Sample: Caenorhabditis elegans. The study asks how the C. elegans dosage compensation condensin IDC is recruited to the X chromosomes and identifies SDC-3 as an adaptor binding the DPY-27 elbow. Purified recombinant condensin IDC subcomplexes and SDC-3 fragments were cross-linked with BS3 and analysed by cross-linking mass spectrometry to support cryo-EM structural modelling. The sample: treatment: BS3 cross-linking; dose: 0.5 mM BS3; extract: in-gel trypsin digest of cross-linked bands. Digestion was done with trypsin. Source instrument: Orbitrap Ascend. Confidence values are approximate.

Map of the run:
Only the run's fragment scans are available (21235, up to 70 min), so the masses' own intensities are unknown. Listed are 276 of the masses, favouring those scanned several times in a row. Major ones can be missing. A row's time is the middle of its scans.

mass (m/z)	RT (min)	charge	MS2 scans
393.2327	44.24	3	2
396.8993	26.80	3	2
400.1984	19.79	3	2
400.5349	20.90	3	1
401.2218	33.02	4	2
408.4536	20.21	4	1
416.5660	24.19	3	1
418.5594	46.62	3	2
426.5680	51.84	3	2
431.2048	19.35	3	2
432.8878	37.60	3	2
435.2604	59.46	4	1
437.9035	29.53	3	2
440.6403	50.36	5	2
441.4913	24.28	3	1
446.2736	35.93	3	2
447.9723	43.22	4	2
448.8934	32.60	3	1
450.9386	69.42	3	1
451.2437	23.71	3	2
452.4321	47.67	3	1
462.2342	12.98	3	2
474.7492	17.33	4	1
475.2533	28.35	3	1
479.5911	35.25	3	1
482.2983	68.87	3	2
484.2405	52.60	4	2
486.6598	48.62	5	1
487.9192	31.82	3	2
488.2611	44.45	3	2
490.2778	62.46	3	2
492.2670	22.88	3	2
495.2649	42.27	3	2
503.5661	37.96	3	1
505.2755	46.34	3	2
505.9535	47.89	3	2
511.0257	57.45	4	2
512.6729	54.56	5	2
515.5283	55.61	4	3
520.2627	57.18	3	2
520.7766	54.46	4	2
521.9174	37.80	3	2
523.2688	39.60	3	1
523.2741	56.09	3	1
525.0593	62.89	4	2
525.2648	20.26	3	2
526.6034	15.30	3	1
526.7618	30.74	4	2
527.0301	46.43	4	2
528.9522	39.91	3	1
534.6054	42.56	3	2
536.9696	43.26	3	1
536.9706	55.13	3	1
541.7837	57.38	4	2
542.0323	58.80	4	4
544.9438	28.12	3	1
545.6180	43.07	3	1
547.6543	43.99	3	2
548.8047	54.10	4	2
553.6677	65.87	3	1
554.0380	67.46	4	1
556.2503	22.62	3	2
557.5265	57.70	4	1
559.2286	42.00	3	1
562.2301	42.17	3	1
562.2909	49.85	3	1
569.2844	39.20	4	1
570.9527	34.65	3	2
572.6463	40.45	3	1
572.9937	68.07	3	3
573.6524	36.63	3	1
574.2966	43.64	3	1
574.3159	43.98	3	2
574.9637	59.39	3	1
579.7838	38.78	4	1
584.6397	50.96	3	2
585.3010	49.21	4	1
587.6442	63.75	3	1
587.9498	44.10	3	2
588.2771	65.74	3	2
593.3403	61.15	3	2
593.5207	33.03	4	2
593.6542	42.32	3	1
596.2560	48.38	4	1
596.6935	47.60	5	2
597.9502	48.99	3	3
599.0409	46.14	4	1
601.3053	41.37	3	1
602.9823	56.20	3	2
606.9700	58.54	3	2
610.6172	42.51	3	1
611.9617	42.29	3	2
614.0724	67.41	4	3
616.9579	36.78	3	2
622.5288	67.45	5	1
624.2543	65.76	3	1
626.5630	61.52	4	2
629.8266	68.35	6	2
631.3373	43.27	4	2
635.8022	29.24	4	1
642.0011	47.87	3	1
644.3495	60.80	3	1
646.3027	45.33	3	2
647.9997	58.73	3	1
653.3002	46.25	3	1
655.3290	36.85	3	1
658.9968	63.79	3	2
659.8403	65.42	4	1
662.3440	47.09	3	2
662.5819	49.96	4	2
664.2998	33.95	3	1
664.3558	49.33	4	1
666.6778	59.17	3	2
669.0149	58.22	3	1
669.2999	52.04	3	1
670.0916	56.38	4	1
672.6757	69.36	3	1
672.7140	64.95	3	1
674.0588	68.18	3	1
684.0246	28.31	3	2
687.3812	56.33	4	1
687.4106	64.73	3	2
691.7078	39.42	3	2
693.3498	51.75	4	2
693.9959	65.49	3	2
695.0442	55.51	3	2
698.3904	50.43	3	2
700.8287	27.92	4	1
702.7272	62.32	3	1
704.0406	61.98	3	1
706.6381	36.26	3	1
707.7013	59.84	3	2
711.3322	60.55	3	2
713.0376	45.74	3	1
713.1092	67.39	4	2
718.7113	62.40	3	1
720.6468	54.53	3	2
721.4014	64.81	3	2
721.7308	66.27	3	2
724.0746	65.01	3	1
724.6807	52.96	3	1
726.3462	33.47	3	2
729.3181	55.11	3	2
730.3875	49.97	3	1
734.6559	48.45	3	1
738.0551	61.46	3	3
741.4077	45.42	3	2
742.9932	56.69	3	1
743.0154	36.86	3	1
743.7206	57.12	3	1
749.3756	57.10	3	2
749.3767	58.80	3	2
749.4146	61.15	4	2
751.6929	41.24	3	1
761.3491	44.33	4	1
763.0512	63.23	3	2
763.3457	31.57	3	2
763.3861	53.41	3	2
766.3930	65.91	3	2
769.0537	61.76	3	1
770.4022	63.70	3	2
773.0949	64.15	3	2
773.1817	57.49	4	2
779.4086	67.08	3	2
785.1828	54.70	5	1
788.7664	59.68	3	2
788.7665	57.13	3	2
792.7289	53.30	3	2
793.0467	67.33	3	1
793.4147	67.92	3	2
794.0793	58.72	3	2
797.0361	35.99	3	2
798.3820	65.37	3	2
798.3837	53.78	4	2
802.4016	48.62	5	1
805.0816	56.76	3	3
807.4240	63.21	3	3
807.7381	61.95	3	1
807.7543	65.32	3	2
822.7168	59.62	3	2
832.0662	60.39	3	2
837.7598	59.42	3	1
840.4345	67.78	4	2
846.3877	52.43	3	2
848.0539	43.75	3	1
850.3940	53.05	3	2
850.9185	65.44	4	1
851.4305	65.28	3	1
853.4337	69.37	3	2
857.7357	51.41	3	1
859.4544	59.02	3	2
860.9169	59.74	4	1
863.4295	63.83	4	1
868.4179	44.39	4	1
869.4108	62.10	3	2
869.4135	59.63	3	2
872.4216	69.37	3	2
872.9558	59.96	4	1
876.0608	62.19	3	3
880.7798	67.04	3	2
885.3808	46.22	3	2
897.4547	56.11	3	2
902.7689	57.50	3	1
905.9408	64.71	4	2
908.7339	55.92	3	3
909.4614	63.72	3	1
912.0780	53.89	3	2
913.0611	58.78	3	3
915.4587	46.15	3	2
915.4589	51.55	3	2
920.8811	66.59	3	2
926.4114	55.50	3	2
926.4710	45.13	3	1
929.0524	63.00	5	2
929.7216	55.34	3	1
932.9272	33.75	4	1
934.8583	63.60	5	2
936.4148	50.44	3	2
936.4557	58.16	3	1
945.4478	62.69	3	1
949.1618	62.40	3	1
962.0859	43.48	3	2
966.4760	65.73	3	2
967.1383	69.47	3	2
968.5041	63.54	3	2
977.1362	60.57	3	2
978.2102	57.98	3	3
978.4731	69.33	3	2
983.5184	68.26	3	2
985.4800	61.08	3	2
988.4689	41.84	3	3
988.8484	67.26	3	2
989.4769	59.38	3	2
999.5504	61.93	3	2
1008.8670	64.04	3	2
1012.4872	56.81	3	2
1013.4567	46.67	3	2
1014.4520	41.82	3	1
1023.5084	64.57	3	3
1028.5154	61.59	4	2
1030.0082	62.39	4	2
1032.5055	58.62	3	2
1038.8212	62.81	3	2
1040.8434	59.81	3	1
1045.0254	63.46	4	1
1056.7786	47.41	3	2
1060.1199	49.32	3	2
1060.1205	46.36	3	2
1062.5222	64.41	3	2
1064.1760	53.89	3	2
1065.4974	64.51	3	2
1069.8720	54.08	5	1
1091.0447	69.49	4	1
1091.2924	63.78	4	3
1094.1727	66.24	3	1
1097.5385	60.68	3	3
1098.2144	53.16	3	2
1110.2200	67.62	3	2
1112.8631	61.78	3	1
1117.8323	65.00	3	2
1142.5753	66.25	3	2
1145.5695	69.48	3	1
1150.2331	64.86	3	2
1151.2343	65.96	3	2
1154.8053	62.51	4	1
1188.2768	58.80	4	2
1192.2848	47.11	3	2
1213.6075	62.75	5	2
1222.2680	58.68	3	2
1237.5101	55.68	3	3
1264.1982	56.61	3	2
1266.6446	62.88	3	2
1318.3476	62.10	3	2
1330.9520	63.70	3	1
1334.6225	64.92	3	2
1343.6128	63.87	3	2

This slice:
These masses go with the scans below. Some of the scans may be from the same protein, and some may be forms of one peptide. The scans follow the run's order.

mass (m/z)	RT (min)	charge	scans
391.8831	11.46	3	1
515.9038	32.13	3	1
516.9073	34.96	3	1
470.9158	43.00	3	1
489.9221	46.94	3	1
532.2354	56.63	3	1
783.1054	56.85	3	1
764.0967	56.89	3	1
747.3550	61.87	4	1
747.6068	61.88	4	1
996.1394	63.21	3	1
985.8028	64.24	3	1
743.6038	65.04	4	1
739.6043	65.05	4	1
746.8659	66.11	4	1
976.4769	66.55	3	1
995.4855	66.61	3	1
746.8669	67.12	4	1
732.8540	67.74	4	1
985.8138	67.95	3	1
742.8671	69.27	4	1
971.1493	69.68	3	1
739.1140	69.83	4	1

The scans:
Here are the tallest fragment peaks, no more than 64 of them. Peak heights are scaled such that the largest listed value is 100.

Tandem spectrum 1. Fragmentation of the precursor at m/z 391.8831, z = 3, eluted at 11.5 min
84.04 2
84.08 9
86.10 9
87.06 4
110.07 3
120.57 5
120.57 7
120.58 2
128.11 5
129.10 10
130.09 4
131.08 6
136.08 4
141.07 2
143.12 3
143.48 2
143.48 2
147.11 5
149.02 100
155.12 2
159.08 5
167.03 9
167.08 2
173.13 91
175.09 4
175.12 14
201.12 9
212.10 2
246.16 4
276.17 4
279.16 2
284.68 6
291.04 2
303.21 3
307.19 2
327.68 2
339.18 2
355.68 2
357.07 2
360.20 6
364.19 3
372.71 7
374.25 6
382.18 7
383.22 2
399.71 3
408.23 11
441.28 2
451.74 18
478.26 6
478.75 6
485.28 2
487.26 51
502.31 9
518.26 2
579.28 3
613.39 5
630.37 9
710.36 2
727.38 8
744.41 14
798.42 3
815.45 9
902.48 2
First choice: SIASANQQAKR
ID confidence: 99%
Other contenders: none in contention
From: Condensin complex subunit 1 (dpy-28, Q9U2M1)
Identified fragments:
a2: 173.13
y9++: 487.26
y8++: 451.74
y1: 175.12
y6: 744.41
y7++: 408.23
y7: 815.45
y4: 502.31
L/I immonium: 86.10
b2: 201.12
y5: 630.37
K-NH3 immonium: 84.08
y6-NH3: 727.38
y6++: 372.71
internal AS-CO: 131.08
y3: 374.25
y9-NH3++: 478.75
y9-H2O++: 478.26
internal AS: 159.08
N immonium: 87.06
y7-NH3: 798.42
y7-NH3++: 399.71
y6-NH3++: 364.19
y2: 303.21
Q-NH3 immonium: 84.04
internal AS-H2O: 141.07
y8: 902.48
y4-NH3: 485.28

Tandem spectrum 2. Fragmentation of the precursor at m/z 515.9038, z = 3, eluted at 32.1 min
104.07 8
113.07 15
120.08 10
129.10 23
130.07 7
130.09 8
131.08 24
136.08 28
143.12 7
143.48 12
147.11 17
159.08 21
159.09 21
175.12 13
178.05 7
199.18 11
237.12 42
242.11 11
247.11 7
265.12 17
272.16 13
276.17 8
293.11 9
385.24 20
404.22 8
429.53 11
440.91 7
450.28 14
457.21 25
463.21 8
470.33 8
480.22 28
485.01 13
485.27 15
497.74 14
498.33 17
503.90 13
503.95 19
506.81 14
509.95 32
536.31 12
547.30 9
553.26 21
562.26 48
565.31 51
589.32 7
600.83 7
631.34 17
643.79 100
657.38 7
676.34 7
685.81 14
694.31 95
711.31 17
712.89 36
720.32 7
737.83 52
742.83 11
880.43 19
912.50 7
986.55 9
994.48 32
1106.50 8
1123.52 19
First choice: ASTYENWEN[+0.9840]RFK
ID confidence: 99%
Other contenders: none in contention
From: Condensin complex subunit 1 (dpy-28, Q9U2M1)
Identified fragments:
y9++: 643.79
y10++: 694.31
y11++: 737.83
y4: 565.31
y8++: 562.26
internal TY-CO: 237.12
y7: 994.48
Y immonium: 136.08
a2: 131.08
y1-H2O: 129.10
y8-H2O++: 553.26
b2: 159.08
W immonium: 159.09
y6: 880.43
y8: 1123.52
internal TY: 265.12
y1: 147.11
y7++: 497.74
y3: 450.28
y10-NH3++: 685.81
b3-H2O: 242.11
y9+++: 429.53
F immonium: 120.08
y4-H2O: 547.30
internal YE: 293.11
y1-NH3: 130.09
y10+++: 463.21
y8-NH3: 1106.50
internal TY-H2O: 247.11
y5-H2O: 676.34

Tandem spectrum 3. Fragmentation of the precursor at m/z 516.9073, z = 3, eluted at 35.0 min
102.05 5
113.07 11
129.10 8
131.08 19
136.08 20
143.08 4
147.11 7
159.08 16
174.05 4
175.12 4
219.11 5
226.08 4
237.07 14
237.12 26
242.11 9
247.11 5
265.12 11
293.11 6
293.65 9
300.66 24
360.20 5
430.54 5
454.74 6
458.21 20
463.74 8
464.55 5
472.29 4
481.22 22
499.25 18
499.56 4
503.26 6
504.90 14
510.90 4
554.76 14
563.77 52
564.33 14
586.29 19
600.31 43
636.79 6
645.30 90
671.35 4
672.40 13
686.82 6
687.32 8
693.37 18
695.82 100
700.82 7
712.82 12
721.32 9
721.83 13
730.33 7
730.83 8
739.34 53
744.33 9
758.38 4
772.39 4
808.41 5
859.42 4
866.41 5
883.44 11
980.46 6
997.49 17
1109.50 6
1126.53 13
Against scan 2, the neutral mass is about 3.01 Da heavier. Recurring here: scan 2's b2 and y1. Shifted by that mass, divided by the ion's charge: that scan's y6 to 883.44, y7 to 997.49, y7++ to 499.25, y8 to 1126.53, y8++ to 563.77.
First choice: ASTYENW[+3.9949]ENRFK
ID confidence: 90%
Other contenders: none in contention
From: Condensin complex subunit 1 (dpy-28, Q9U2M1)
Identified fragments:
y10++: 695.82
y9++: 645.30
y11++: 739.34
y8++: 563.77
internal TY-CO: 237.12
Y immonium: 136.08
a2: 131.08
y5: 693.37
y7++: 499.25
y7: 997.49
b2: 159.08
y8-H2O++: 554.76
y4: 564.33
y8: 1126.53
internal TY: 265.12
y6: 883.44
b3-H2O: 242.11
y1-H2O: 129.10
y10-NH3++: 687.32
y11-NH3++: 730.83
y1: 147.11
y11-H2O++: 730.33
internal YE: 293.11
y9-NH3++: 636.79
y8-NH3: 1109.50
y10-H2O++: 686.82
y7-NH3: 980.46
internal TY-H2O: 247.11
y6-NH3: 866.41
y9+++: 430.54
E immonium: 102.05
precursor-H2O+++: 510.90

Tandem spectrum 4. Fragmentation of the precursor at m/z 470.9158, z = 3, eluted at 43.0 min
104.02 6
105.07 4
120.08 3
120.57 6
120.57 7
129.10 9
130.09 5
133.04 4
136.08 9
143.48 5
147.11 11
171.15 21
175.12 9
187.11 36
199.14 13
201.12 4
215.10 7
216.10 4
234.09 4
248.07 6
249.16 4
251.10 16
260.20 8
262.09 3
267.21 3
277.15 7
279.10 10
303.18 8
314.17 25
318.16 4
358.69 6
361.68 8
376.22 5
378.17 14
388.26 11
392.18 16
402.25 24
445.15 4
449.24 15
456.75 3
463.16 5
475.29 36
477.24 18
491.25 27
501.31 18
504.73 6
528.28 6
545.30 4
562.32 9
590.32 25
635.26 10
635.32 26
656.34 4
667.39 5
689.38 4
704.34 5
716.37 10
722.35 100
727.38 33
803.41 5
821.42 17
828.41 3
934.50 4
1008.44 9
First choice: VVDYLVSC[+57.0215]SGALK
ID confidence: 99%
Other contenders: none in contention
From: Condensin complex subunit 1 (dpy-28, Q9U2M1)
Identified fragments:
y7: 722.35
y5: 475.29
internal VS: 187.11
internal VDYL: 491.25
y6: 635.32
b3: 314.17
b5: 590.32
a2: 171.15
b4: 477.24
y8: 821.42
internal DY-CO: 251.10
internal DYL: 392.18
a4: 449.24
internal VDY: 378.17
b2: 199.14
y1: 147.11
y4: 388.26
internal DY: 279.10
y1-H2O: 129.10
Y immonium: 136.08
a5: 562.32
y7++: 361.68
y2: 260.20
internal YL: 277.15
internal VD: 215.10
internal SC[+57.0215]: 248.07
y1-NH3: 130.09
y8-H2O: 803.41
y7-H2O: 704.34
internal YLV: 376.22
y12++: 656.34
internal SGA: 216.10
b6: 689.38
y6++: 318.16
internal YL-CO: 249.16
y9: 934.50
C(cam) immonium: 133.04

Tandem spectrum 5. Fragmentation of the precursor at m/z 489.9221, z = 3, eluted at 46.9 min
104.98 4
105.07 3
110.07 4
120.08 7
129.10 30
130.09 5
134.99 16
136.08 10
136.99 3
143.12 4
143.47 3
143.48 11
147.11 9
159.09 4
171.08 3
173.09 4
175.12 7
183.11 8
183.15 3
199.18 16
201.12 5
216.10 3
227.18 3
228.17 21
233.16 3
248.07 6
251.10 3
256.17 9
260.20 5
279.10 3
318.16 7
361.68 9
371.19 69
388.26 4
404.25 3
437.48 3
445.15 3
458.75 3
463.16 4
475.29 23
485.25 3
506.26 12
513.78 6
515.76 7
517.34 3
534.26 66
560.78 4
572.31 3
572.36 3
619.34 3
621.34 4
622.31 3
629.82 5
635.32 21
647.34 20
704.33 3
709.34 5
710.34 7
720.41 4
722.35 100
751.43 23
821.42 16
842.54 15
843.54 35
Relative to scan 4, the neutral mass is about 57.02 Da heavier. The peaks in common include that scan's y2, y4, y5, y6, y6++, y7, y7++ and y8. Moved by the same mass: that scan's b2 to 256.17, b3 to 371.19, b4 to 534.26, b5 to 647.34.
First choice: [+57.0215]-VVDYLVSC[+57.0215]SGALK
ID confidence: 75%
Other contenders: something unlisted [25%]
From: Condensin complex subunit 1 (dpy-28, Q9U2M1), if the peptide is right
Identified fragments:
y7: 722.35
b3: 371.19
b4: 534.26
a1: 129.10
y5: 475.29
a2: 228.17
y6: 635.32
b5: 647.34
y8: 821.42
a4: 506.26
Y immonium: 136.08
b2: 256.17
y1: 147.11
y7++: 361.68
y6++: 318.16
internal SC[+57.0215]: 248.07
y2: 260.20
y1-NH3: 130.09
y4: 388.26
internal DY-CO: 251.10
y7-H2O: 704.33
a5: 619.34
internal DY: 279.10
y9-H2O++: 458.75
internal SGA: 216.10

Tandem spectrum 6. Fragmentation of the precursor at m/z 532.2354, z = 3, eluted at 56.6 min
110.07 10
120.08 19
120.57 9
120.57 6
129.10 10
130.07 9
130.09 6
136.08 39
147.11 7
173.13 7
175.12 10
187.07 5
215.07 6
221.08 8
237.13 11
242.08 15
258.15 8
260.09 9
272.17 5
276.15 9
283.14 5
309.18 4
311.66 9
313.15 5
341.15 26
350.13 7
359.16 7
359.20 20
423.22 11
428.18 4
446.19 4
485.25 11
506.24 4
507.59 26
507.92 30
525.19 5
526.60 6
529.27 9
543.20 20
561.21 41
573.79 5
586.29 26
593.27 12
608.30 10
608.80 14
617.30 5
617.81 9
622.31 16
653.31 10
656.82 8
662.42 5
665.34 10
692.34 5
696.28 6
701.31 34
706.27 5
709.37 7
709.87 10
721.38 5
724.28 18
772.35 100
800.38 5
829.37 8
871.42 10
First choice: [+57.0215]-DSVSDYVADYFEK
ID confidence: 65%
Other contenders: D[+57.0215]SVSDYVADYFEK [10%]; something unlisted [25%]
From: Condensin complex subunit 1 (dpy-28, Q9U2M1), if the peptide is right
Identified fragments, assuming the first:
y6: 772.35
b5: 561.21
Y immonium: 136.08
y5: 701.31
y4: 586.29
b3-H2O: 341.15
b5-H2O: 543.20
F immonium: 120.08
b6: 724.28
b2-H2O: 242.08
y3: 423.22
y7: 871.42
y1-H2O: 129.10
y2: 276.15
b2: 260.09
y2-H2O: 258.15
b3: 359.16
y1: 147.11
internal ADY: 350.13
y1-NH3: 130.09
a6: 696.28
internal AD: 187.07
b6-H2O: 706.27
b4: 446.19
b4-H2O: 428.18

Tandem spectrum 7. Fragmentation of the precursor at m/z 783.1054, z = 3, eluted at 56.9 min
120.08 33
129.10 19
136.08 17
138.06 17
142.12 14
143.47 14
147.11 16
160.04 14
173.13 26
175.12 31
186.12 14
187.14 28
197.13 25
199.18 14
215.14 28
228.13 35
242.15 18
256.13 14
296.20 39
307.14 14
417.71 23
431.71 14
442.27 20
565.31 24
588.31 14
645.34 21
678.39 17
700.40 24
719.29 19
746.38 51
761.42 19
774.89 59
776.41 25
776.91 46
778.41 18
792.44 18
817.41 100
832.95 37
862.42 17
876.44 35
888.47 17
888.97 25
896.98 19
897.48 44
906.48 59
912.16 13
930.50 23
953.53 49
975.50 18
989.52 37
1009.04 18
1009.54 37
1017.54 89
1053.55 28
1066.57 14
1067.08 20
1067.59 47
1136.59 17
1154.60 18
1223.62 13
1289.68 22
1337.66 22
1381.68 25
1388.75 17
First choice: LTVQLQLYVSK[+57.0215]SIASANQQAK
ID confidence: 75%
Other contenders: something unlisted [25%]
From: Condensin complex subunit 1 (dpy-28, Q9U2M1), if the peptide is right
Identified fragments:
y8: 817.41
y10: 1017.54
y7: 746.38
y17++: 953.53
y19++ iso1: 1067.59
b3-H2O: 296.20
y18-NH3++ iso1: 1009.54
y15++: 832.95
internal VQ: 228.13
a2: 187.14
b2: 215.14
y16-NH3++ iso1: 888.97
b2-H2O: 197.13
y14++: 776.41
b12-H2O++: 700.40
y9: 930.50
y12: 1289.68
y12++: 645.34
b4: 442.27
y19++: 1067.08
y1-H2O: 129.10
y16++: 896.98
internal QL: 242.15
y18-NH3++: 1009.04
y16-NH3++: 888.47
Y immonium: 136.08
y13: 1388.75
y1: 147.11
y5: 588.31

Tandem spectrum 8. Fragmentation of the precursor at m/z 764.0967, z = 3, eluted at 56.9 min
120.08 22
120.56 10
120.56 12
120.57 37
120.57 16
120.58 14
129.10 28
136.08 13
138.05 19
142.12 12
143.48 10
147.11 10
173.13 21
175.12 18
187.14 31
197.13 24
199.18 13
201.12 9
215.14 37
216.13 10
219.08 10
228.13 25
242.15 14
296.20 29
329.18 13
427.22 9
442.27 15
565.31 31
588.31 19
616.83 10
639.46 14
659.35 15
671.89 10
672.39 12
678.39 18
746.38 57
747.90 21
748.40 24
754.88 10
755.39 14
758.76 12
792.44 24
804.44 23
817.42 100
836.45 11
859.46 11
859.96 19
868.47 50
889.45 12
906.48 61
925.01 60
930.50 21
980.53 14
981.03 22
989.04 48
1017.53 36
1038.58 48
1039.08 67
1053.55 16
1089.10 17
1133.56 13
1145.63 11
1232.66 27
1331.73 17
First choice: LTVQLQLYVSKSIASANQQAK
ID confidence: 99%
Other contenders: none in contention
From: Condensin complex subunit 1 (dpy-28, Q9U2M1)
Identified fragments:
y8: 817.42
y19++ iso1: 1039.08
y17++: 925.01
y7: 746.38
y16++: 868.47
y19++: 1038.58
y18++: 989.04
b2: 215.14
y10: 1017.53
a2: 187.14
b3-H2O: 296.20
y1-H2O: 129.10
y12: 1232.66
internal VQ: 228.13
y14++ iso1: 748.40
b2-H2O: 197.13
y15++: 804.44
y18-NH3++ iso1: 981.03
y9: 930.50
y14++: 747.90
y5: 588.31
y16-NH3++: 859.96
y20++: 1089.10
y13: 1331.73
b4: 442.27
y6: 659.35
y18-NH3++: 980.53
internal QL: 242.15
Y immonium: 136.08
y3-NH3: 329.18
b12-H2O++ iso1: 672.39
y11: 1145.63
y16-H2O++: 859.46
b12-H2O++: 671.89
y1: 147.11
internal SK: 216.13
y12++: 616.83
y2-NH3: 201.12

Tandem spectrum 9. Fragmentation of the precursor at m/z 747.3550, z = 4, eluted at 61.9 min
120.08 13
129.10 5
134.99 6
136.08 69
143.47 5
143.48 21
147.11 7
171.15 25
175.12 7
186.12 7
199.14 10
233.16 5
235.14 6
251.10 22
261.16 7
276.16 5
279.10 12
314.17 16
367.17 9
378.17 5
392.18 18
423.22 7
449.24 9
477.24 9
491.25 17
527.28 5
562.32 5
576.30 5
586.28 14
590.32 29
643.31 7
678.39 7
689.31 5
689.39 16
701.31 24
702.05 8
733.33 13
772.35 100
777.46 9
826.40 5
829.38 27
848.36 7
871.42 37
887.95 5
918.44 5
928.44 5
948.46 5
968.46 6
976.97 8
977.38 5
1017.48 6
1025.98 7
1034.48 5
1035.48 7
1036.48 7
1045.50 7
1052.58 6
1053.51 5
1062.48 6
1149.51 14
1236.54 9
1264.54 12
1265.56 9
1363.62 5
Against scan 4, the neutral mass is about 1575.67 Da heavier. Recurring here: that scan's b2, b3, b4, b5, b6 and y1.
First choice: VVDYLVSC[+57.0215]SGALK[+57.0215]DSVSDYVADYFEK
ID confidence: 50%
Other contenders: VVDYLVSC[+57.0215]SGALKD[+57.0215]SVSDYVADYFEK [20%]; something unlisted [30%]
From: Condensin complex subunit 1 (dpy-28, Q9U2M1), if the peptide is right
Identified fragments, assuming the first:
y6: 772.35
Y immonium: 136.08
y7: 871.42
b5: 590.32
a2: 171.15
y5: 701.31
internal DY-CO: 251.10
internal DYL: 392.18
internal VDYL: 491.25
b3: 314.17
b6: 689.39
y4: 586.28
y9: 1149.51
F immonium: 120.08
internal DY: 279.10
b2: 199.14
y10: 1236.54
b4: 477.24
a4: 449.24
b18++: 976.97
y3: 423.22
y1: 147.11
y8 iso2: 1036.48
y8 iso1: 1035.48
y18++: 1025.98
y18-NH3++: 1017.48
b18-NH3++: 968.46
b10-H2O: 1062.48
y8: 1034.48
y1-H2O: 129.10
y2: 276.16
a5: 562.32
y6-NH3++: 378.17
b15++: 826.40
y15++: 918.44

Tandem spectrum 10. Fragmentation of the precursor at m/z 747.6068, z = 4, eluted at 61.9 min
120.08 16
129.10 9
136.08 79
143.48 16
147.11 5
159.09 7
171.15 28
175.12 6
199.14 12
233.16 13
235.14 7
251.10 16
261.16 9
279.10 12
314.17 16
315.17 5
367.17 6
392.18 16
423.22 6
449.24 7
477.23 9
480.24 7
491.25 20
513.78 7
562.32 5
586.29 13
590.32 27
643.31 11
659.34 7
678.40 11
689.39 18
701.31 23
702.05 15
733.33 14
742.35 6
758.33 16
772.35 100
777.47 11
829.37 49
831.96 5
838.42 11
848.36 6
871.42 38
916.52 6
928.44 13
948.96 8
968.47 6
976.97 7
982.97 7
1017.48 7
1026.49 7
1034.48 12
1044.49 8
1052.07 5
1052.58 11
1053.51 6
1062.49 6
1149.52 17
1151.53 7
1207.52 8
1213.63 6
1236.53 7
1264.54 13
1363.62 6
First choice: VVDYLVSC[+57.0215]SGALK[+58.0055]DSVSDYVADYFEK
ID confidence: 35%
Other contenders: something unlisted [65%]
From: Condensin complex subunit 1 (dpy-28, Q9U2M1), if the peptide is right
Identified fragments:
y6: 772.35
Y immonium: 136.08
y7: 871.42
a2: 171.15
b5: 590.32
y5: 701.31
internal VDYL: 491.25
b6: 689.39
y9: 1149.52
b3: 314.17
internal DY-CO: 251.10
F immonium: 120.08
internal DYL: 392.18
y4: 586.29
b2: 199.14
internal DY: 279.10
y8: 1034.48
b4: 477.23
y1-H2O: 129.10
a4: 449.24
b11: 1151.53
y10: 1236.53
b10-H2O: 1062.49
y3: 423.22
y1: 147.11
a5: 562.32

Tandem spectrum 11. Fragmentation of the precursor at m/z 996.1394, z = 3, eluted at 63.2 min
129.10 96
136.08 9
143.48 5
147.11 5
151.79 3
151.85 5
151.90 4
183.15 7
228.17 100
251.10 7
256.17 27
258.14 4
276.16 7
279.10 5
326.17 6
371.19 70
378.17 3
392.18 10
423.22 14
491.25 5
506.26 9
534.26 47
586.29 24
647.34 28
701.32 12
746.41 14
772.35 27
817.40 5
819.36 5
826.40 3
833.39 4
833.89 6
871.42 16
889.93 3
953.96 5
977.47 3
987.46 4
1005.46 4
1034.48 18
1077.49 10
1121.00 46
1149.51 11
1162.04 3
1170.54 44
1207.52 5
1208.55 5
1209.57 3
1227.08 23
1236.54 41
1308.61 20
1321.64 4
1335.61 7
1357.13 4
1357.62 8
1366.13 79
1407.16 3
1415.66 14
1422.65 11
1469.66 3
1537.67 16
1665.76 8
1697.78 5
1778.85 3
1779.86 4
First choice: [+57.0215]-VVDYLVSC[+57.0215]SGALKDSVSDYVADYFEK
ID confidence: 85%
Other contenders: something unlisted [15%]
From: Condensin complex subunit 1 (dpy-28, Q9U2M1)
Identified fragments:
a2: 228.17
a1: 129.10
y24++: 1366.13
b3: 371.19
b4: 534.26
y20++: 1121.00
y21++: 1170.54
y10: 1236.54
b5: 647.34
y6: 772.35
b2: 256.17
y4: 586.29
y22++: 1227.08
y23++: 1308.61
y8: 1034.48
y7: 871.42
y13: 1537.67
y25++: 1415.66
b6: 746.41
y3: 423.22
y5: 701.32
y12: 1422.65
y9: 1149.51
y19++: 1077.49
internal DYL: 392.18
a4: 506.26
Y immonium: 136.08
y24-NH3++: 1357.62
y14: 1665.76
y2: 276.16
internal DY-CO: 251.10
y11: 1335.61
y14++ iso1: 833.89
internal DY: 279.10
y17++: 953.96
internal VDYL: 491.25
y1: 147.11
b15-H2O++: 817.40
b12: 1321.64
y2-H2O: 258.14
y14++: 833.39
y15 iso1: 1779.86
y24-H2O++: 1357.13
y15++: 889.93
y21-NH3++: 1162.04
y15: 1778.85
y25-NH3++: 1407.16
y6-NH3++: 378.17
b15++: 826.40

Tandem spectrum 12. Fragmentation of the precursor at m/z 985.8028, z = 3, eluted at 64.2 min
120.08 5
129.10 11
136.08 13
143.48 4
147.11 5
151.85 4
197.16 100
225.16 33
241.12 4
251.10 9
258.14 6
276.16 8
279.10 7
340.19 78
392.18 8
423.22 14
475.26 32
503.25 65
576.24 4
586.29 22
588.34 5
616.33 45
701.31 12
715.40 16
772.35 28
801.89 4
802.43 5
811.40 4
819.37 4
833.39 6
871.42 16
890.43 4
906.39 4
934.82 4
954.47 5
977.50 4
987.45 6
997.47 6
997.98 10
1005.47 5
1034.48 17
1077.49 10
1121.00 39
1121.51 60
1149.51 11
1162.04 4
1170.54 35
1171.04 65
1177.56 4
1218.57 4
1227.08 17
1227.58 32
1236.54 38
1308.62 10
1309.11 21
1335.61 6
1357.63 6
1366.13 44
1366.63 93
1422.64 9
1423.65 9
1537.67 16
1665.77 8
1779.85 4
Compared with scan 11, the neutral mass is about 31.01 Da lighter. Shared peaks include scan 11's y14, y14++, y19++, y20++, y21++, y22++, y23++ and y24++. Shifted by that mass: that scan's b2 to 225.16, b3 to 340.19, b4 to 503.25, b5 to 616.33, b6 to 715.40.
First choice: [+26.0157]-VVDYLVSC[+57.0215]SGALKDSVSDYVADYFEK
ID confidence: 90%
Other contenders: none in contention
From: Condensin complex subunit 1 (dpy-28, Q9U2M1)
Identified fragments:
a2: 197.16
y24++ iso1: 1366.63
b3: 340.19
b4: 503.25
y21++ iso1: 1171.04
y20++ iso1: 1121.51
b5: 616.33
y24++: 1366.13
y20++: 1121.00
y10: 1236.54
y21++: 1170.54
b2: 225.16
a4: 475.26
y22++ iso1: 1227.58
y6: 772.35
y4: 586.29
y23++ iso1: 1309.11
y8: 1034.48
y22++: 1227.08
b6: 715.40
y13: 1537.67
y7: 871.42
y3: 423.22
Y immonium: 136.08
y5: 701.31
y1-H2O: 129.10
y9: 1149.51
y23++: 1308.62
y18++ iso1: 997.98
y19++: 1077.49
internal DY-CO: 251.10
y12 iso1: 1423.65
y12: 1422.64
y2: 276.16
internal DYL: 392.18
y14: 1665.77
internal DY: 279.10
y11: 1335.61
y14++: 833.39
y18++: 997.47
y2-H2O: 258.14
b7: 802.43
y1: 147.11
a5: 588.34
F immonium: 120.08
b11: 1177.56
y21-NH3++: 1162.04
b15-H2O++: 801.89
y22-NH3++: 1218.57

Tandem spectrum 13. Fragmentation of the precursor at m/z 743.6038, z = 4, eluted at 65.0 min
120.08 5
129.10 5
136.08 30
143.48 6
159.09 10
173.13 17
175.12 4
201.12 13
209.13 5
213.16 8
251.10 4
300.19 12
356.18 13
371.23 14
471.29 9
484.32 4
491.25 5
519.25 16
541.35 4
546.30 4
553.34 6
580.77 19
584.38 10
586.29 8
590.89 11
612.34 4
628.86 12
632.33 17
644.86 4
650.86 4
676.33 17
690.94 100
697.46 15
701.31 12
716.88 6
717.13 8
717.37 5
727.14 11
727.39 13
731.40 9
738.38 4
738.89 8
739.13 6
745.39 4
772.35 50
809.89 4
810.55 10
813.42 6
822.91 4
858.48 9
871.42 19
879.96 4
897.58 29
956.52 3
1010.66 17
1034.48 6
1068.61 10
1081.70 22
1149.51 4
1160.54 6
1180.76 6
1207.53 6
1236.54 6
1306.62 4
First choice: [+42.0106]-VVDYLVSC[+57.0215]SGALKDSVSDYVADYFEK
ID confidence: 40%
Other contenders: something unlisted [60%]
From: Condensin complex subunit 1 (dpy-28, Q9U2M1), if the peptide is right
Identified fragments:
y6: 772.35
Y immonium: 136.08
y7: 871.42
b5: 632.33
b4: 519.25
b3: 356.18
y5: 701.31
internal LVS: 300.19
b6: 731.40
a2: 213.16
y4: 586.29
y10: 1236.54
y8: 1034.48
y1-H2O: 129.10
a4: 491.25
F immonium: 120.08
y9: 1149.51
b15-H2O++: 809.89
b12: 1306.62

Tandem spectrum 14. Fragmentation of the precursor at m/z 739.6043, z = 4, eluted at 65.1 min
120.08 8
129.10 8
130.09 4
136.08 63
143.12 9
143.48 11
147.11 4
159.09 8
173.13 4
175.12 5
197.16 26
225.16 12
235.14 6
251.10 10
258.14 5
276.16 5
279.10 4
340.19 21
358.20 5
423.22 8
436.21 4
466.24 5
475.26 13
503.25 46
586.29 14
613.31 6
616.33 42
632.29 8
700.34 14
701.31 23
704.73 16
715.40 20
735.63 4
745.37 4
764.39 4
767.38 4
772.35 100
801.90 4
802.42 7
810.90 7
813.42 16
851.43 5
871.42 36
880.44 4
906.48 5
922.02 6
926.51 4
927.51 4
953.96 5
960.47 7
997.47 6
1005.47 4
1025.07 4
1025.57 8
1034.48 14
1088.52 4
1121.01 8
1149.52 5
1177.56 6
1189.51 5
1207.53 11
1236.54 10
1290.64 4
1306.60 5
The same neutral mass as scan 12, in a different charge state. Recurring here: that scan's y5, y6, y7, y8, y9, y10, y18++ and y20++.
First choice: [+26.0157]-VVDYLVSC[+57.0215]SGALKDSVSDYVADYFEK
ID confidence: 90%
Other contenders: none in contention
From: Condensin complex subunit 1 (dpy-28, Q9U2M1)
Identified fragments:
y6: 772.35
Y immonium: 136.08
b4: 503.25
b5: 616.33
y7: 871.42
a2: 197.16
y5: 701.31
b3: 340.19
b6: 715.40
y4: 586.29
y8: 1034.48
a4: 475.26
b2: 225.16
internal DY-CO: 251.10
y10: 1236.54
y1-H2O: 129.10
F immonium: 120.08
y3: 423.22
y20++: 1121.01
b15++: 810.90
b11: 1177.56
y18++: 997.47
y9: 1149.52
y17++: 953.96
b16-H2O++: 851.43
y2: 276.16
y2-H2O: 258.14
y1: 147.11
b15-H2O++: 801.90
y1-NH3: 130.09
internal DY: 279.10
b14++: 767.38
y7++: 436.21
b12: 1290.64
b10-H2O: 1088.52

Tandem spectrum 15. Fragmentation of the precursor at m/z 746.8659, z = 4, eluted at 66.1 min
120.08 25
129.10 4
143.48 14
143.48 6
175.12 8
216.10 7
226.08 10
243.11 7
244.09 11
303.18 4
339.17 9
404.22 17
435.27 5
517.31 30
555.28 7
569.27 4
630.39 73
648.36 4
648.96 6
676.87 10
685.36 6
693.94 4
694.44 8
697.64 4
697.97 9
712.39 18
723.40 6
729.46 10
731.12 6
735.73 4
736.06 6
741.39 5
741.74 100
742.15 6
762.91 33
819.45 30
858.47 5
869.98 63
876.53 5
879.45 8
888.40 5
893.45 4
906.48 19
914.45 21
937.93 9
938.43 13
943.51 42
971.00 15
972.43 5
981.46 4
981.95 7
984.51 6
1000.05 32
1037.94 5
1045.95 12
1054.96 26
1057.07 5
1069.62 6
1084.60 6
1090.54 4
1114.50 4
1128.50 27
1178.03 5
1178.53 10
First choice: unassigned

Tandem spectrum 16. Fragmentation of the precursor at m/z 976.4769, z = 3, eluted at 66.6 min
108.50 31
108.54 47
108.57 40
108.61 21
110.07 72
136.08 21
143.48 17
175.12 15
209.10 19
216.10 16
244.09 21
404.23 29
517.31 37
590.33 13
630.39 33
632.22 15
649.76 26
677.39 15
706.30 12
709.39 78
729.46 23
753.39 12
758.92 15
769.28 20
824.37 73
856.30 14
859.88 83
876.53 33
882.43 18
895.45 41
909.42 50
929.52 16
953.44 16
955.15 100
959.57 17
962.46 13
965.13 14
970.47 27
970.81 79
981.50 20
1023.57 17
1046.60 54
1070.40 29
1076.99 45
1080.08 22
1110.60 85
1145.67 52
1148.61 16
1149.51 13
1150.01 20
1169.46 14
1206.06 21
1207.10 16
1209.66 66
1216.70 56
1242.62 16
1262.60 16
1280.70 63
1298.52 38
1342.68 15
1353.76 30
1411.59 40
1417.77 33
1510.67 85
First choice: NESGEDHSVDVELVHAVSM[+15.9949]FVILTQR
ID confidence: 99%
Other contenders: none in contention
From: Condensin complex subunit 1 (dpy-28, Q9U2M1)
Identified fragments:
precursor-CH4SO+++: 955.15
y9: 1110.60
b14: 1510.67
b16++: 859.88
precursor-NH3+++: 970.81
y12++: 709.39
b15++: 824.37
H immonium: 110.07
y10: 1209.66
y11: 1280.70
y11-CH4SO: 1216.70
y9-CH4SO: 1046.60
y10-CH4SO: 1145.67
b17++: 909.42
y24+++: 895.45
b13: 1411.59
b12: 1298.52
y4: 517.31
y12: 1417.77
y5: 630.39
y7: 876.53
y12-CH4SO: 1353.76
y3: 404.23
b10: 1070.40
precursor-H2O+++: 970.47
b12++: 649.76
y6: 729.46
y19++: 1080.08
b2: 244.09
b22++: 1206.06
b21++ iso1: 1150.01
b7: 769.28
internal HA: 209.10
y8-CH4SO: 959.57
y8: 1023.57
y20++: 1148.61
a2: 216.10
b23++: 1262.60
y16++: 929.52
y12-CH4SO++: 677.39
b6: 632.22
y1: 175.12
y13++: 758.92
y24++: 1342.68
b11: 1169.46
b8: 856.30
b21++: 1149.51
b13++: 706.30

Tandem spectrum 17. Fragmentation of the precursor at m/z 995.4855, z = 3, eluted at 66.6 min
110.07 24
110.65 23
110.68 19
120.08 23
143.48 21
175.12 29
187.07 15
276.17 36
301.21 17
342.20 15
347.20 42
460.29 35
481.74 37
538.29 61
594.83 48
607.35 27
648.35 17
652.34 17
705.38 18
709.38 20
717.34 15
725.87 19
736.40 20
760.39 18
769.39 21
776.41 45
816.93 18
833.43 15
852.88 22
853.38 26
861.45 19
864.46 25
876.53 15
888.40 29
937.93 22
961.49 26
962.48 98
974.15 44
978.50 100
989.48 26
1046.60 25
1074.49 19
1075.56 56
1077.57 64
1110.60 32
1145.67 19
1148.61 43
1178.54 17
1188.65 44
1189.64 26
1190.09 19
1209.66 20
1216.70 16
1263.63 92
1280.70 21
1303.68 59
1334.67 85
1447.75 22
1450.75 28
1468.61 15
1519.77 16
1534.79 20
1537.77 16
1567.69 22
First choice: NE[+57.0215]SGEDHSVDVELVHAVSM[+15.9949]FVILTQR
ID confidence: 10%
Other contenders: [+57.0215]-NESGEDHSVDVELVHAVSM[+15.9949]FVILTQR [10%]; NESGED[+57.0215]HSVDVELVHAVSM[+15.9949]FVILTQR [5%]; NESGE[+57.0215]DHSVDVELVHAVSM[+15.9949]FVILTQR [5%]; something unlisted [70%]
From: Condensin complex subunit 1 (dpy-28, Q9U2M1), if the peptide is right
Identified fragments, assuming the first:
precursor-CH4SO+++: 974.15
y20++: 1148.61
y9: 1110.60
b16++: 888.40
y1: 175.12
precursor-H2O+++: 989.48
b15++ iso1: 853.38
y9-CH4SO: 1046.60
H immonium: 110.07
F immonium: 120.08
b15++: 852.88
b14: 1567.69
b17++: 937.93
y11: 1280.70
y12++: 709.38
y10: 1209.66
y10-CH4SO: 1145.67
y11-CH4SO: 1216.70
internal VEL: 342.20
y7: 876.53
b13: 1468.61

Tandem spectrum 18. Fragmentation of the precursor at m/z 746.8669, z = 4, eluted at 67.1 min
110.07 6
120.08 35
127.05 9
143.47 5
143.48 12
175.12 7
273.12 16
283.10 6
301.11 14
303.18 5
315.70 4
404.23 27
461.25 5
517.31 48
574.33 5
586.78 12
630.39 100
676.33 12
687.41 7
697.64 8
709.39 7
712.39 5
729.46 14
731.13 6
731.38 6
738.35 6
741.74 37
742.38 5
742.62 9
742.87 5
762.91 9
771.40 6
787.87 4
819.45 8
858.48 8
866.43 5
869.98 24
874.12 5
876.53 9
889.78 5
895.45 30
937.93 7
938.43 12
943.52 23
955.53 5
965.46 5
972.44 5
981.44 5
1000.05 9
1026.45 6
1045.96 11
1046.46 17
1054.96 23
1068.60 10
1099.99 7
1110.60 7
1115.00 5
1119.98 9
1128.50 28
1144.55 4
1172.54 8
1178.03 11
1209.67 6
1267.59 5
Compared with scan 16, this peptide measures about 57.03 Da heavier. The peaks in common include that scan's y4, y5, y6, y7, y9, y10, y12++ and y24+++. Moved by the same mass, divided by the ion's charge: scan 16's b2 to 301.11, b17++ to 937.93, b21++ to 1178.03.
First choice: [+57.0215]-NESGEDHSVDVELVHAVSM[+15.9949]FVILTQR
ID confidence: 55%
Other contenders: NE[+57.0215]SGEDHSVDVELVHAVSM[+15.9949]FVILTQR [15%]; something unlisted [30%]
From: Condensin complex subunit 1 (dpy-28, Q9U2M1), if the peptide is right
Identified fragments, assuming the first:
y5: 630.39
y4: 517.31
F immonium: 120.08
y24+++: 895.45
b20++: 1128.50
y3: 404.23
b19++: 1054.96
b19-NH3++: 1046.46
a2: 273.12
y6: 729.46
b2: 301.11
b17++ iso1: 938.43
b21++: 1178.03
b19-H2O++: 1045.96
y7: 876.53
b20-NH3++: 1119.98
y12++: 709.39
y9: 1110.60
y1: 175.12
b17++: 937.93
b2-H2O: 283.10
H immonium: 110.07
y10: 1209.67
b18++: 981.44
y23+++: 866.43
b18-H2O++: 972.44
y2: 303.18
y5++: 315.70

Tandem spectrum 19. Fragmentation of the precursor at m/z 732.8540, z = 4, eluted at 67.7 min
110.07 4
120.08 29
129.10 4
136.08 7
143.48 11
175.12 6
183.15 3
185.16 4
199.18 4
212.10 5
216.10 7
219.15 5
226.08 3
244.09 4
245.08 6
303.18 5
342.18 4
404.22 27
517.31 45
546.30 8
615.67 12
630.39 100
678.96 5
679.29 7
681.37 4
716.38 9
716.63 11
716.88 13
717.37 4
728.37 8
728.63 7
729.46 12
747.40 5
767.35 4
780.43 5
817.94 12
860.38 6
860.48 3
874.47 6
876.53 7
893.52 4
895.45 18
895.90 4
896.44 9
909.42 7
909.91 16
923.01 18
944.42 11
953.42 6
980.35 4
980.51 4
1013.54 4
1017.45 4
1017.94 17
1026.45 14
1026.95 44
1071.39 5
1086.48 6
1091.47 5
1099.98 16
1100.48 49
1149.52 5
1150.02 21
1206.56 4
Relative to scan 16, this peptide measures about 0.98 Da heavier. Shared peaks include scan 16's y1, y3, y4, y5, y6, y7 and y24+++. Shifted by that mass, divided by the ion's charge: scan 16's b2 to 245.08, b10 to 1071.39, b16++ to 860.38, b17++ to 909.91, b21++ to 1150.02.
First choice: N[+0.9840]ESGEDHSVDVELVHAVSM[+15.9949]FVILTQR
ID confidence: 85%
Other contenders: something unlisted [15%]
From: Condensin complex subunit 1 (dpy-28, Q9U2M1)
Identified fragments:
y5: 630.39
b20++: 1100.48
y4: 517.31
b19++: 1026.95
F immonium: 120.08
y3: 404.22
b21++: 1150.02
y24+++: 895.45
b19-H2O++: 1017.94
b17++: 909.91
y6: 729.46
b18-H2O++: 944.42
y7: 876.53
b18++: 953.42
b16++: 860.38
y1: 175.12
b2: 245.08
b20-H2O++: 1091.47
b10: 1071.39
y2: 303.18
b22++: 1206.56
H immonium: 110.07

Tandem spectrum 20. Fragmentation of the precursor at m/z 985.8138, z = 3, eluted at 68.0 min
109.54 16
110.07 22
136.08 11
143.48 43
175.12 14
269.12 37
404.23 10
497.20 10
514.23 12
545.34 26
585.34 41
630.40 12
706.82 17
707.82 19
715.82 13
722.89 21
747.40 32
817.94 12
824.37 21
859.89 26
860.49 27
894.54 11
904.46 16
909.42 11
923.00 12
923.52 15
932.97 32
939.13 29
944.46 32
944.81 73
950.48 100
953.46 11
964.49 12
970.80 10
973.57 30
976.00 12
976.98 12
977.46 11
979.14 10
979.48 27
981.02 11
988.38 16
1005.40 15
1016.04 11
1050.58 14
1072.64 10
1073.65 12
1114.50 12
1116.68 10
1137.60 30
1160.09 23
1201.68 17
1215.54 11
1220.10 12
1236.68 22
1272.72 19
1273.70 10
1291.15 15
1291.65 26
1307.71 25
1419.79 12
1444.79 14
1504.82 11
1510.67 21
First choice: NESGEDHSVDVELVHAVS[+27.9949]M[+15.9949]FVILTQR
ID confidence: 40%
Other contenders: something unlisted [60%]
From: Condensin complex subunit 1 (dpy-28, Q9U2M1), if the peptide is right
Identified fragments:
b16++: 859.89
H immonium: 110.07
b15++: 824.37
b14: 1510.67
y1: 175.12
y5: 630.40
b17++: 909.42
y3: 404.23

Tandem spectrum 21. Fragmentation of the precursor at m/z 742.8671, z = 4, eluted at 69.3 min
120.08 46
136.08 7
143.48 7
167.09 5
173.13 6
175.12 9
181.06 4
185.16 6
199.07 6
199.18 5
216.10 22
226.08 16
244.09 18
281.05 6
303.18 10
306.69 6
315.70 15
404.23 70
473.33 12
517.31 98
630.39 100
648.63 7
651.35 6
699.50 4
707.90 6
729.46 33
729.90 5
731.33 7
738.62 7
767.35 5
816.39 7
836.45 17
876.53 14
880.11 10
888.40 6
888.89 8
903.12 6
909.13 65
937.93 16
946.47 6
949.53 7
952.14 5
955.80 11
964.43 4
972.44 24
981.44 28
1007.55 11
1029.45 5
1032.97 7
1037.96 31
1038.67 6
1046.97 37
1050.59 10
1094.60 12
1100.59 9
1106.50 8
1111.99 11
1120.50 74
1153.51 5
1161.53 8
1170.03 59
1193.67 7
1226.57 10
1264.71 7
Compared with scan 16, the neutral mass is about 41.03 Da heavier. Recurring here: scan 16's b2, y1, y3, y4, y5, y6 and y7. Shifted by that mass, divided by the ion's charge: that scan's b21++ to 1170.03, b22++ to 1226.57, y12++ to 729.90, y19++ to 1100.59, y24+++ to 909.13.
First choice: NESGEDHSVDVELVH[+57.0215]AVSMFVILTQR
ID confidence: 85%
Other contenders: something unlisted [15%]
From: Condensin complex subunit 1 (dpy-28, Q9U2M1)
Identified fragments:
y5: 630.39
y4: 517.31
b20++: 1120.50
y3: 404.23
y24+++: 909.13
b21++: 1170.03
F immonium: 120.08
b19++: 1046.97
y6: 729.46
b19-H2O++: 1037.96
b18++: 981.44
b18-H2O++: 972.44
a2: 216.10
b2: 244.09
b17++: 937.93
b2-H2O: 226.08
y5++: 315.70
y7: 876.53
y9: 1094.60
b20-NH3++: 1111.99
y2: 303.18
b22++: 1226.57
y23+++: 880.11
y1: 175.12
y19++: 1100.59
b16++ iso1: 888.89
b21-NH3++: 1161.53
precursor-NH3++++: 738.62
y11: 1264.71
y10: 1193.67
b16++: 888.40
y5-H2O++: 306.69
y12++: 729.90
y25+++: 952.14

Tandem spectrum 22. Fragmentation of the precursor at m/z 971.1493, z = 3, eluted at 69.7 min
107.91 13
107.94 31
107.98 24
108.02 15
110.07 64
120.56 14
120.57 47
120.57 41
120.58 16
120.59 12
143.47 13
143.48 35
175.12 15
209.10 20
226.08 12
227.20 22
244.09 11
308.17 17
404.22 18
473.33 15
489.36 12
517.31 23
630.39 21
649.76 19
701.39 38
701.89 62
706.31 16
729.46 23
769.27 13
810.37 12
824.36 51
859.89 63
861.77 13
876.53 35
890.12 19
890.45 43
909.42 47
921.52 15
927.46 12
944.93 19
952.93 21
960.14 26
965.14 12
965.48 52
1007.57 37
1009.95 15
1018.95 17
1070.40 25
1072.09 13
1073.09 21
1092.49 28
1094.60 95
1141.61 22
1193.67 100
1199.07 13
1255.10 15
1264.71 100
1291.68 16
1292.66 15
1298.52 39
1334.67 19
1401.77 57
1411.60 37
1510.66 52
Compared with scan 21, this peptide measures about 57.01 Da lighter. Shared peaks include scan 21's y3, y4, y5, y6, y7, y9, y10 and y11. Moved by the same mass, divided by the ion's charge: scan 21's b16++ to 859.89, b17++ to 909.42, b18++ to 952.93, y12++ to 701.39, y19++ to 1072.09.
First choice: NESGEDHSVDVELVHAVSMFVILTQR
ID confidence: 99%
Other contenders: none in contention
From: Condensin complex subunit 1 (dpy-28, Q9U2M1)
Identified fragments:
y10: 1193.67
y11: 1264.71
y9: 1094.60
H immonium: 110.07
b16++: 859.89
y12++ iso1: 701.89
y12: 1401.77
precursor-NH3+++: 965.48
b14: 1510.66
b15++: 824.36
b17++: 909.42
y24+++ iso1: 890.45
b12: 1298.52
y12++: 701.39
y8: 1007.57
b13: 1411.60
y7: 876.53
b10: 1070.40
y4: 517.31
y6: 729.46
y5: 630.39
b18++: 952.93
internal HA: 209.10
y24++: 1334.67
b12++: 649.76
y24+++: 890.12
y3: 404.22
internal VHA: 308.17
b13++: 706.31
b19-NH3++: 1009.95
y1: 175.12
y16++: 921.52
b7: 769.27
y19++: 1072.09
precursor-H2O+++: 965.14
b2-H2O: 226.08
b2: 244.09

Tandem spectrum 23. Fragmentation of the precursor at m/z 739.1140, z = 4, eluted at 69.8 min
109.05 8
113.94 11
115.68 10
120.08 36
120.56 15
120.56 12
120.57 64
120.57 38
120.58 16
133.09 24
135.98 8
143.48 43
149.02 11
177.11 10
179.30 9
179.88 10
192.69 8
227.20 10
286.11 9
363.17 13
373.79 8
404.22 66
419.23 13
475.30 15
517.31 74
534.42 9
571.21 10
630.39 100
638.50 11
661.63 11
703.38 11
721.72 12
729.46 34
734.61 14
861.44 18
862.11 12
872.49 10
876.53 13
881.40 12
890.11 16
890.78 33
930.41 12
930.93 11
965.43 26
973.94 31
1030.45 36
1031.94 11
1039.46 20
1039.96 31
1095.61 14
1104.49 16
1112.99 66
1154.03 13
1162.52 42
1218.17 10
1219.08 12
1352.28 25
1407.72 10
First choice: [+42.0106]-NESGEDHSVDVELVHAVSMFVILTQR
ID confidence: 35%
Other contenders: something unlisted [65%]
From: Condensin complex subunit 1 (dpy-28, Q9U2M1), if the peptide is right
Identified fragments:
y5: 630.39
y4: 517.31
y3: 404.22
b20++: 1112.99
b21++: 1162.52
b19-H2O++: 1030.45
F immonium: 120.08
y6: 729.46
b18++: 973.94
b19++ iso1: 1039.96
b18-NH3++: 965.43
b19++: 1039.46
y24+++: 890.11
b20-NH3++: 1104.49
precursor-H2O++++: 734.61
y7: 876.53
b22++: 1219.08
b2: 286.11

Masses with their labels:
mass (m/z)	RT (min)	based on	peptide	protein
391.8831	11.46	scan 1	SIASANQQAKR	dpy-28
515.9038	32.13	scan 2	ASTYENWEN[+0.9840]RFK	dpy-28
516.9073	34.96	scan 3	ASTYENW[+3.9949]ENRFK	dpy-28
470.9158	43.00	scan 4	VVDYLVSC[+57.0215]SGALK	dpy-28
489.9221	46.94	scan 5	[+57.0215]-VVDYLVSC[+57.0215]SGALK (uncertain)	dpy-28, if the peptide is right
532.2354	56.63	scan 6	[+57.0215]-DSVSDYVADYFEK (uncertain)	dpy-28, if the peptide is right
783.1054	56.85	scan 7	LTVQLQLYVSK[+57.0215]SIASANQQAK (uncertain)	dpy-28, if the peptide is right
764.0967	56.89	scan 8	LTVQLQLYVSKSIASANQQAK	dpy-28
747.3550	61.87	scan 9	VVDYLVSC[+57.0215]SGALK[+57.0215]DSVSDYVADYFEK (uncertain)	dpy-28, if the peptide is right
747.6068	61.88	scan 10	VVDYLVSC[+57.0215]SGALK[+58.0055]DSVSDYVADYFEK (only a guess)	dpy-28, if the peptide is right
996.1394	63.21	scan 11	[+57.0215]-VVDYLVSC[+57.0215]SGALKDSVSDYVADYFEK	dpy-28
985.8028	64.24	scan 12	[+26.0157]-VVDYLVSC[+57.0215]SGALKDSVSDYVADYFEK	dpy-28
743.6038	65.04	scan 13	[+42.0106]-VVDYLVSC[+57.0215]SGALKDSVSDYVADYFEK (only a guess)	dpy-28, if the peptide is right
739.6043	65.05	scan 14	[+26.0157]-VVDYLVSC[+57.0215]SGALKDSVSDYVADYFEK	dpy-28
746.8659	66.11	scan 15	unassigned	-
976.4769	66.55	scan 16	NESGEDHSVDVELVHAVSM[+15.9949]FVILTQR	dpy-28
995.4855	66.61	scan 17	NE[+57.0215]SGEDHSVDVELVHAVSM[+15.9949]FVILTQR (only a guess)	dpy-28, if the peptide is right
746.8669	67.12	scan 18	[+57.0215]-NESGEDHSVDVELVHAVSM[+15.9949]FVILTQR (uncertain)	dpy-28, if the peptide is right
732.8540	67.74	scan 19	N[+0.9840]ESGEDHSVDVELVHAVSM[+15.9949]FVILTQR	dpy-28
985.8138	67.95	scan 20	NESGEDHSVDVELVHAVS[+27.9949]M[+15.9949]FVILTQR (only a guess)	dpy-28, if the peptide is right
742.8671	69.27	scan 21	NESGEDHSVDVELVH[+57.0215]AVSMFVILTQR	dpy-28
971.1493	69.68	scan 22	NESGEDHSVDVELVHAVSMFVILTQR	dpy-28
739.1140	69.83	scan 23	[+42.0106]-NESGEDHSVDVELVHAVSMFVILTQR (only a guess)	dpy-28, if the peptide is right

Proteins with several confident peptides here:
- Scans 1, 2, 3, 4, 8, 11, 12, 14, 16, 19, 21 and 22: 6 peptides of Condensin complex subunit 1 (dpy-28, Q9U2M1). These scans cover residues 97-182 of its 1499 residues. Scans 5, 6, 7, 9, 10, 13, 17, 18, 20 and 23 may belong here too.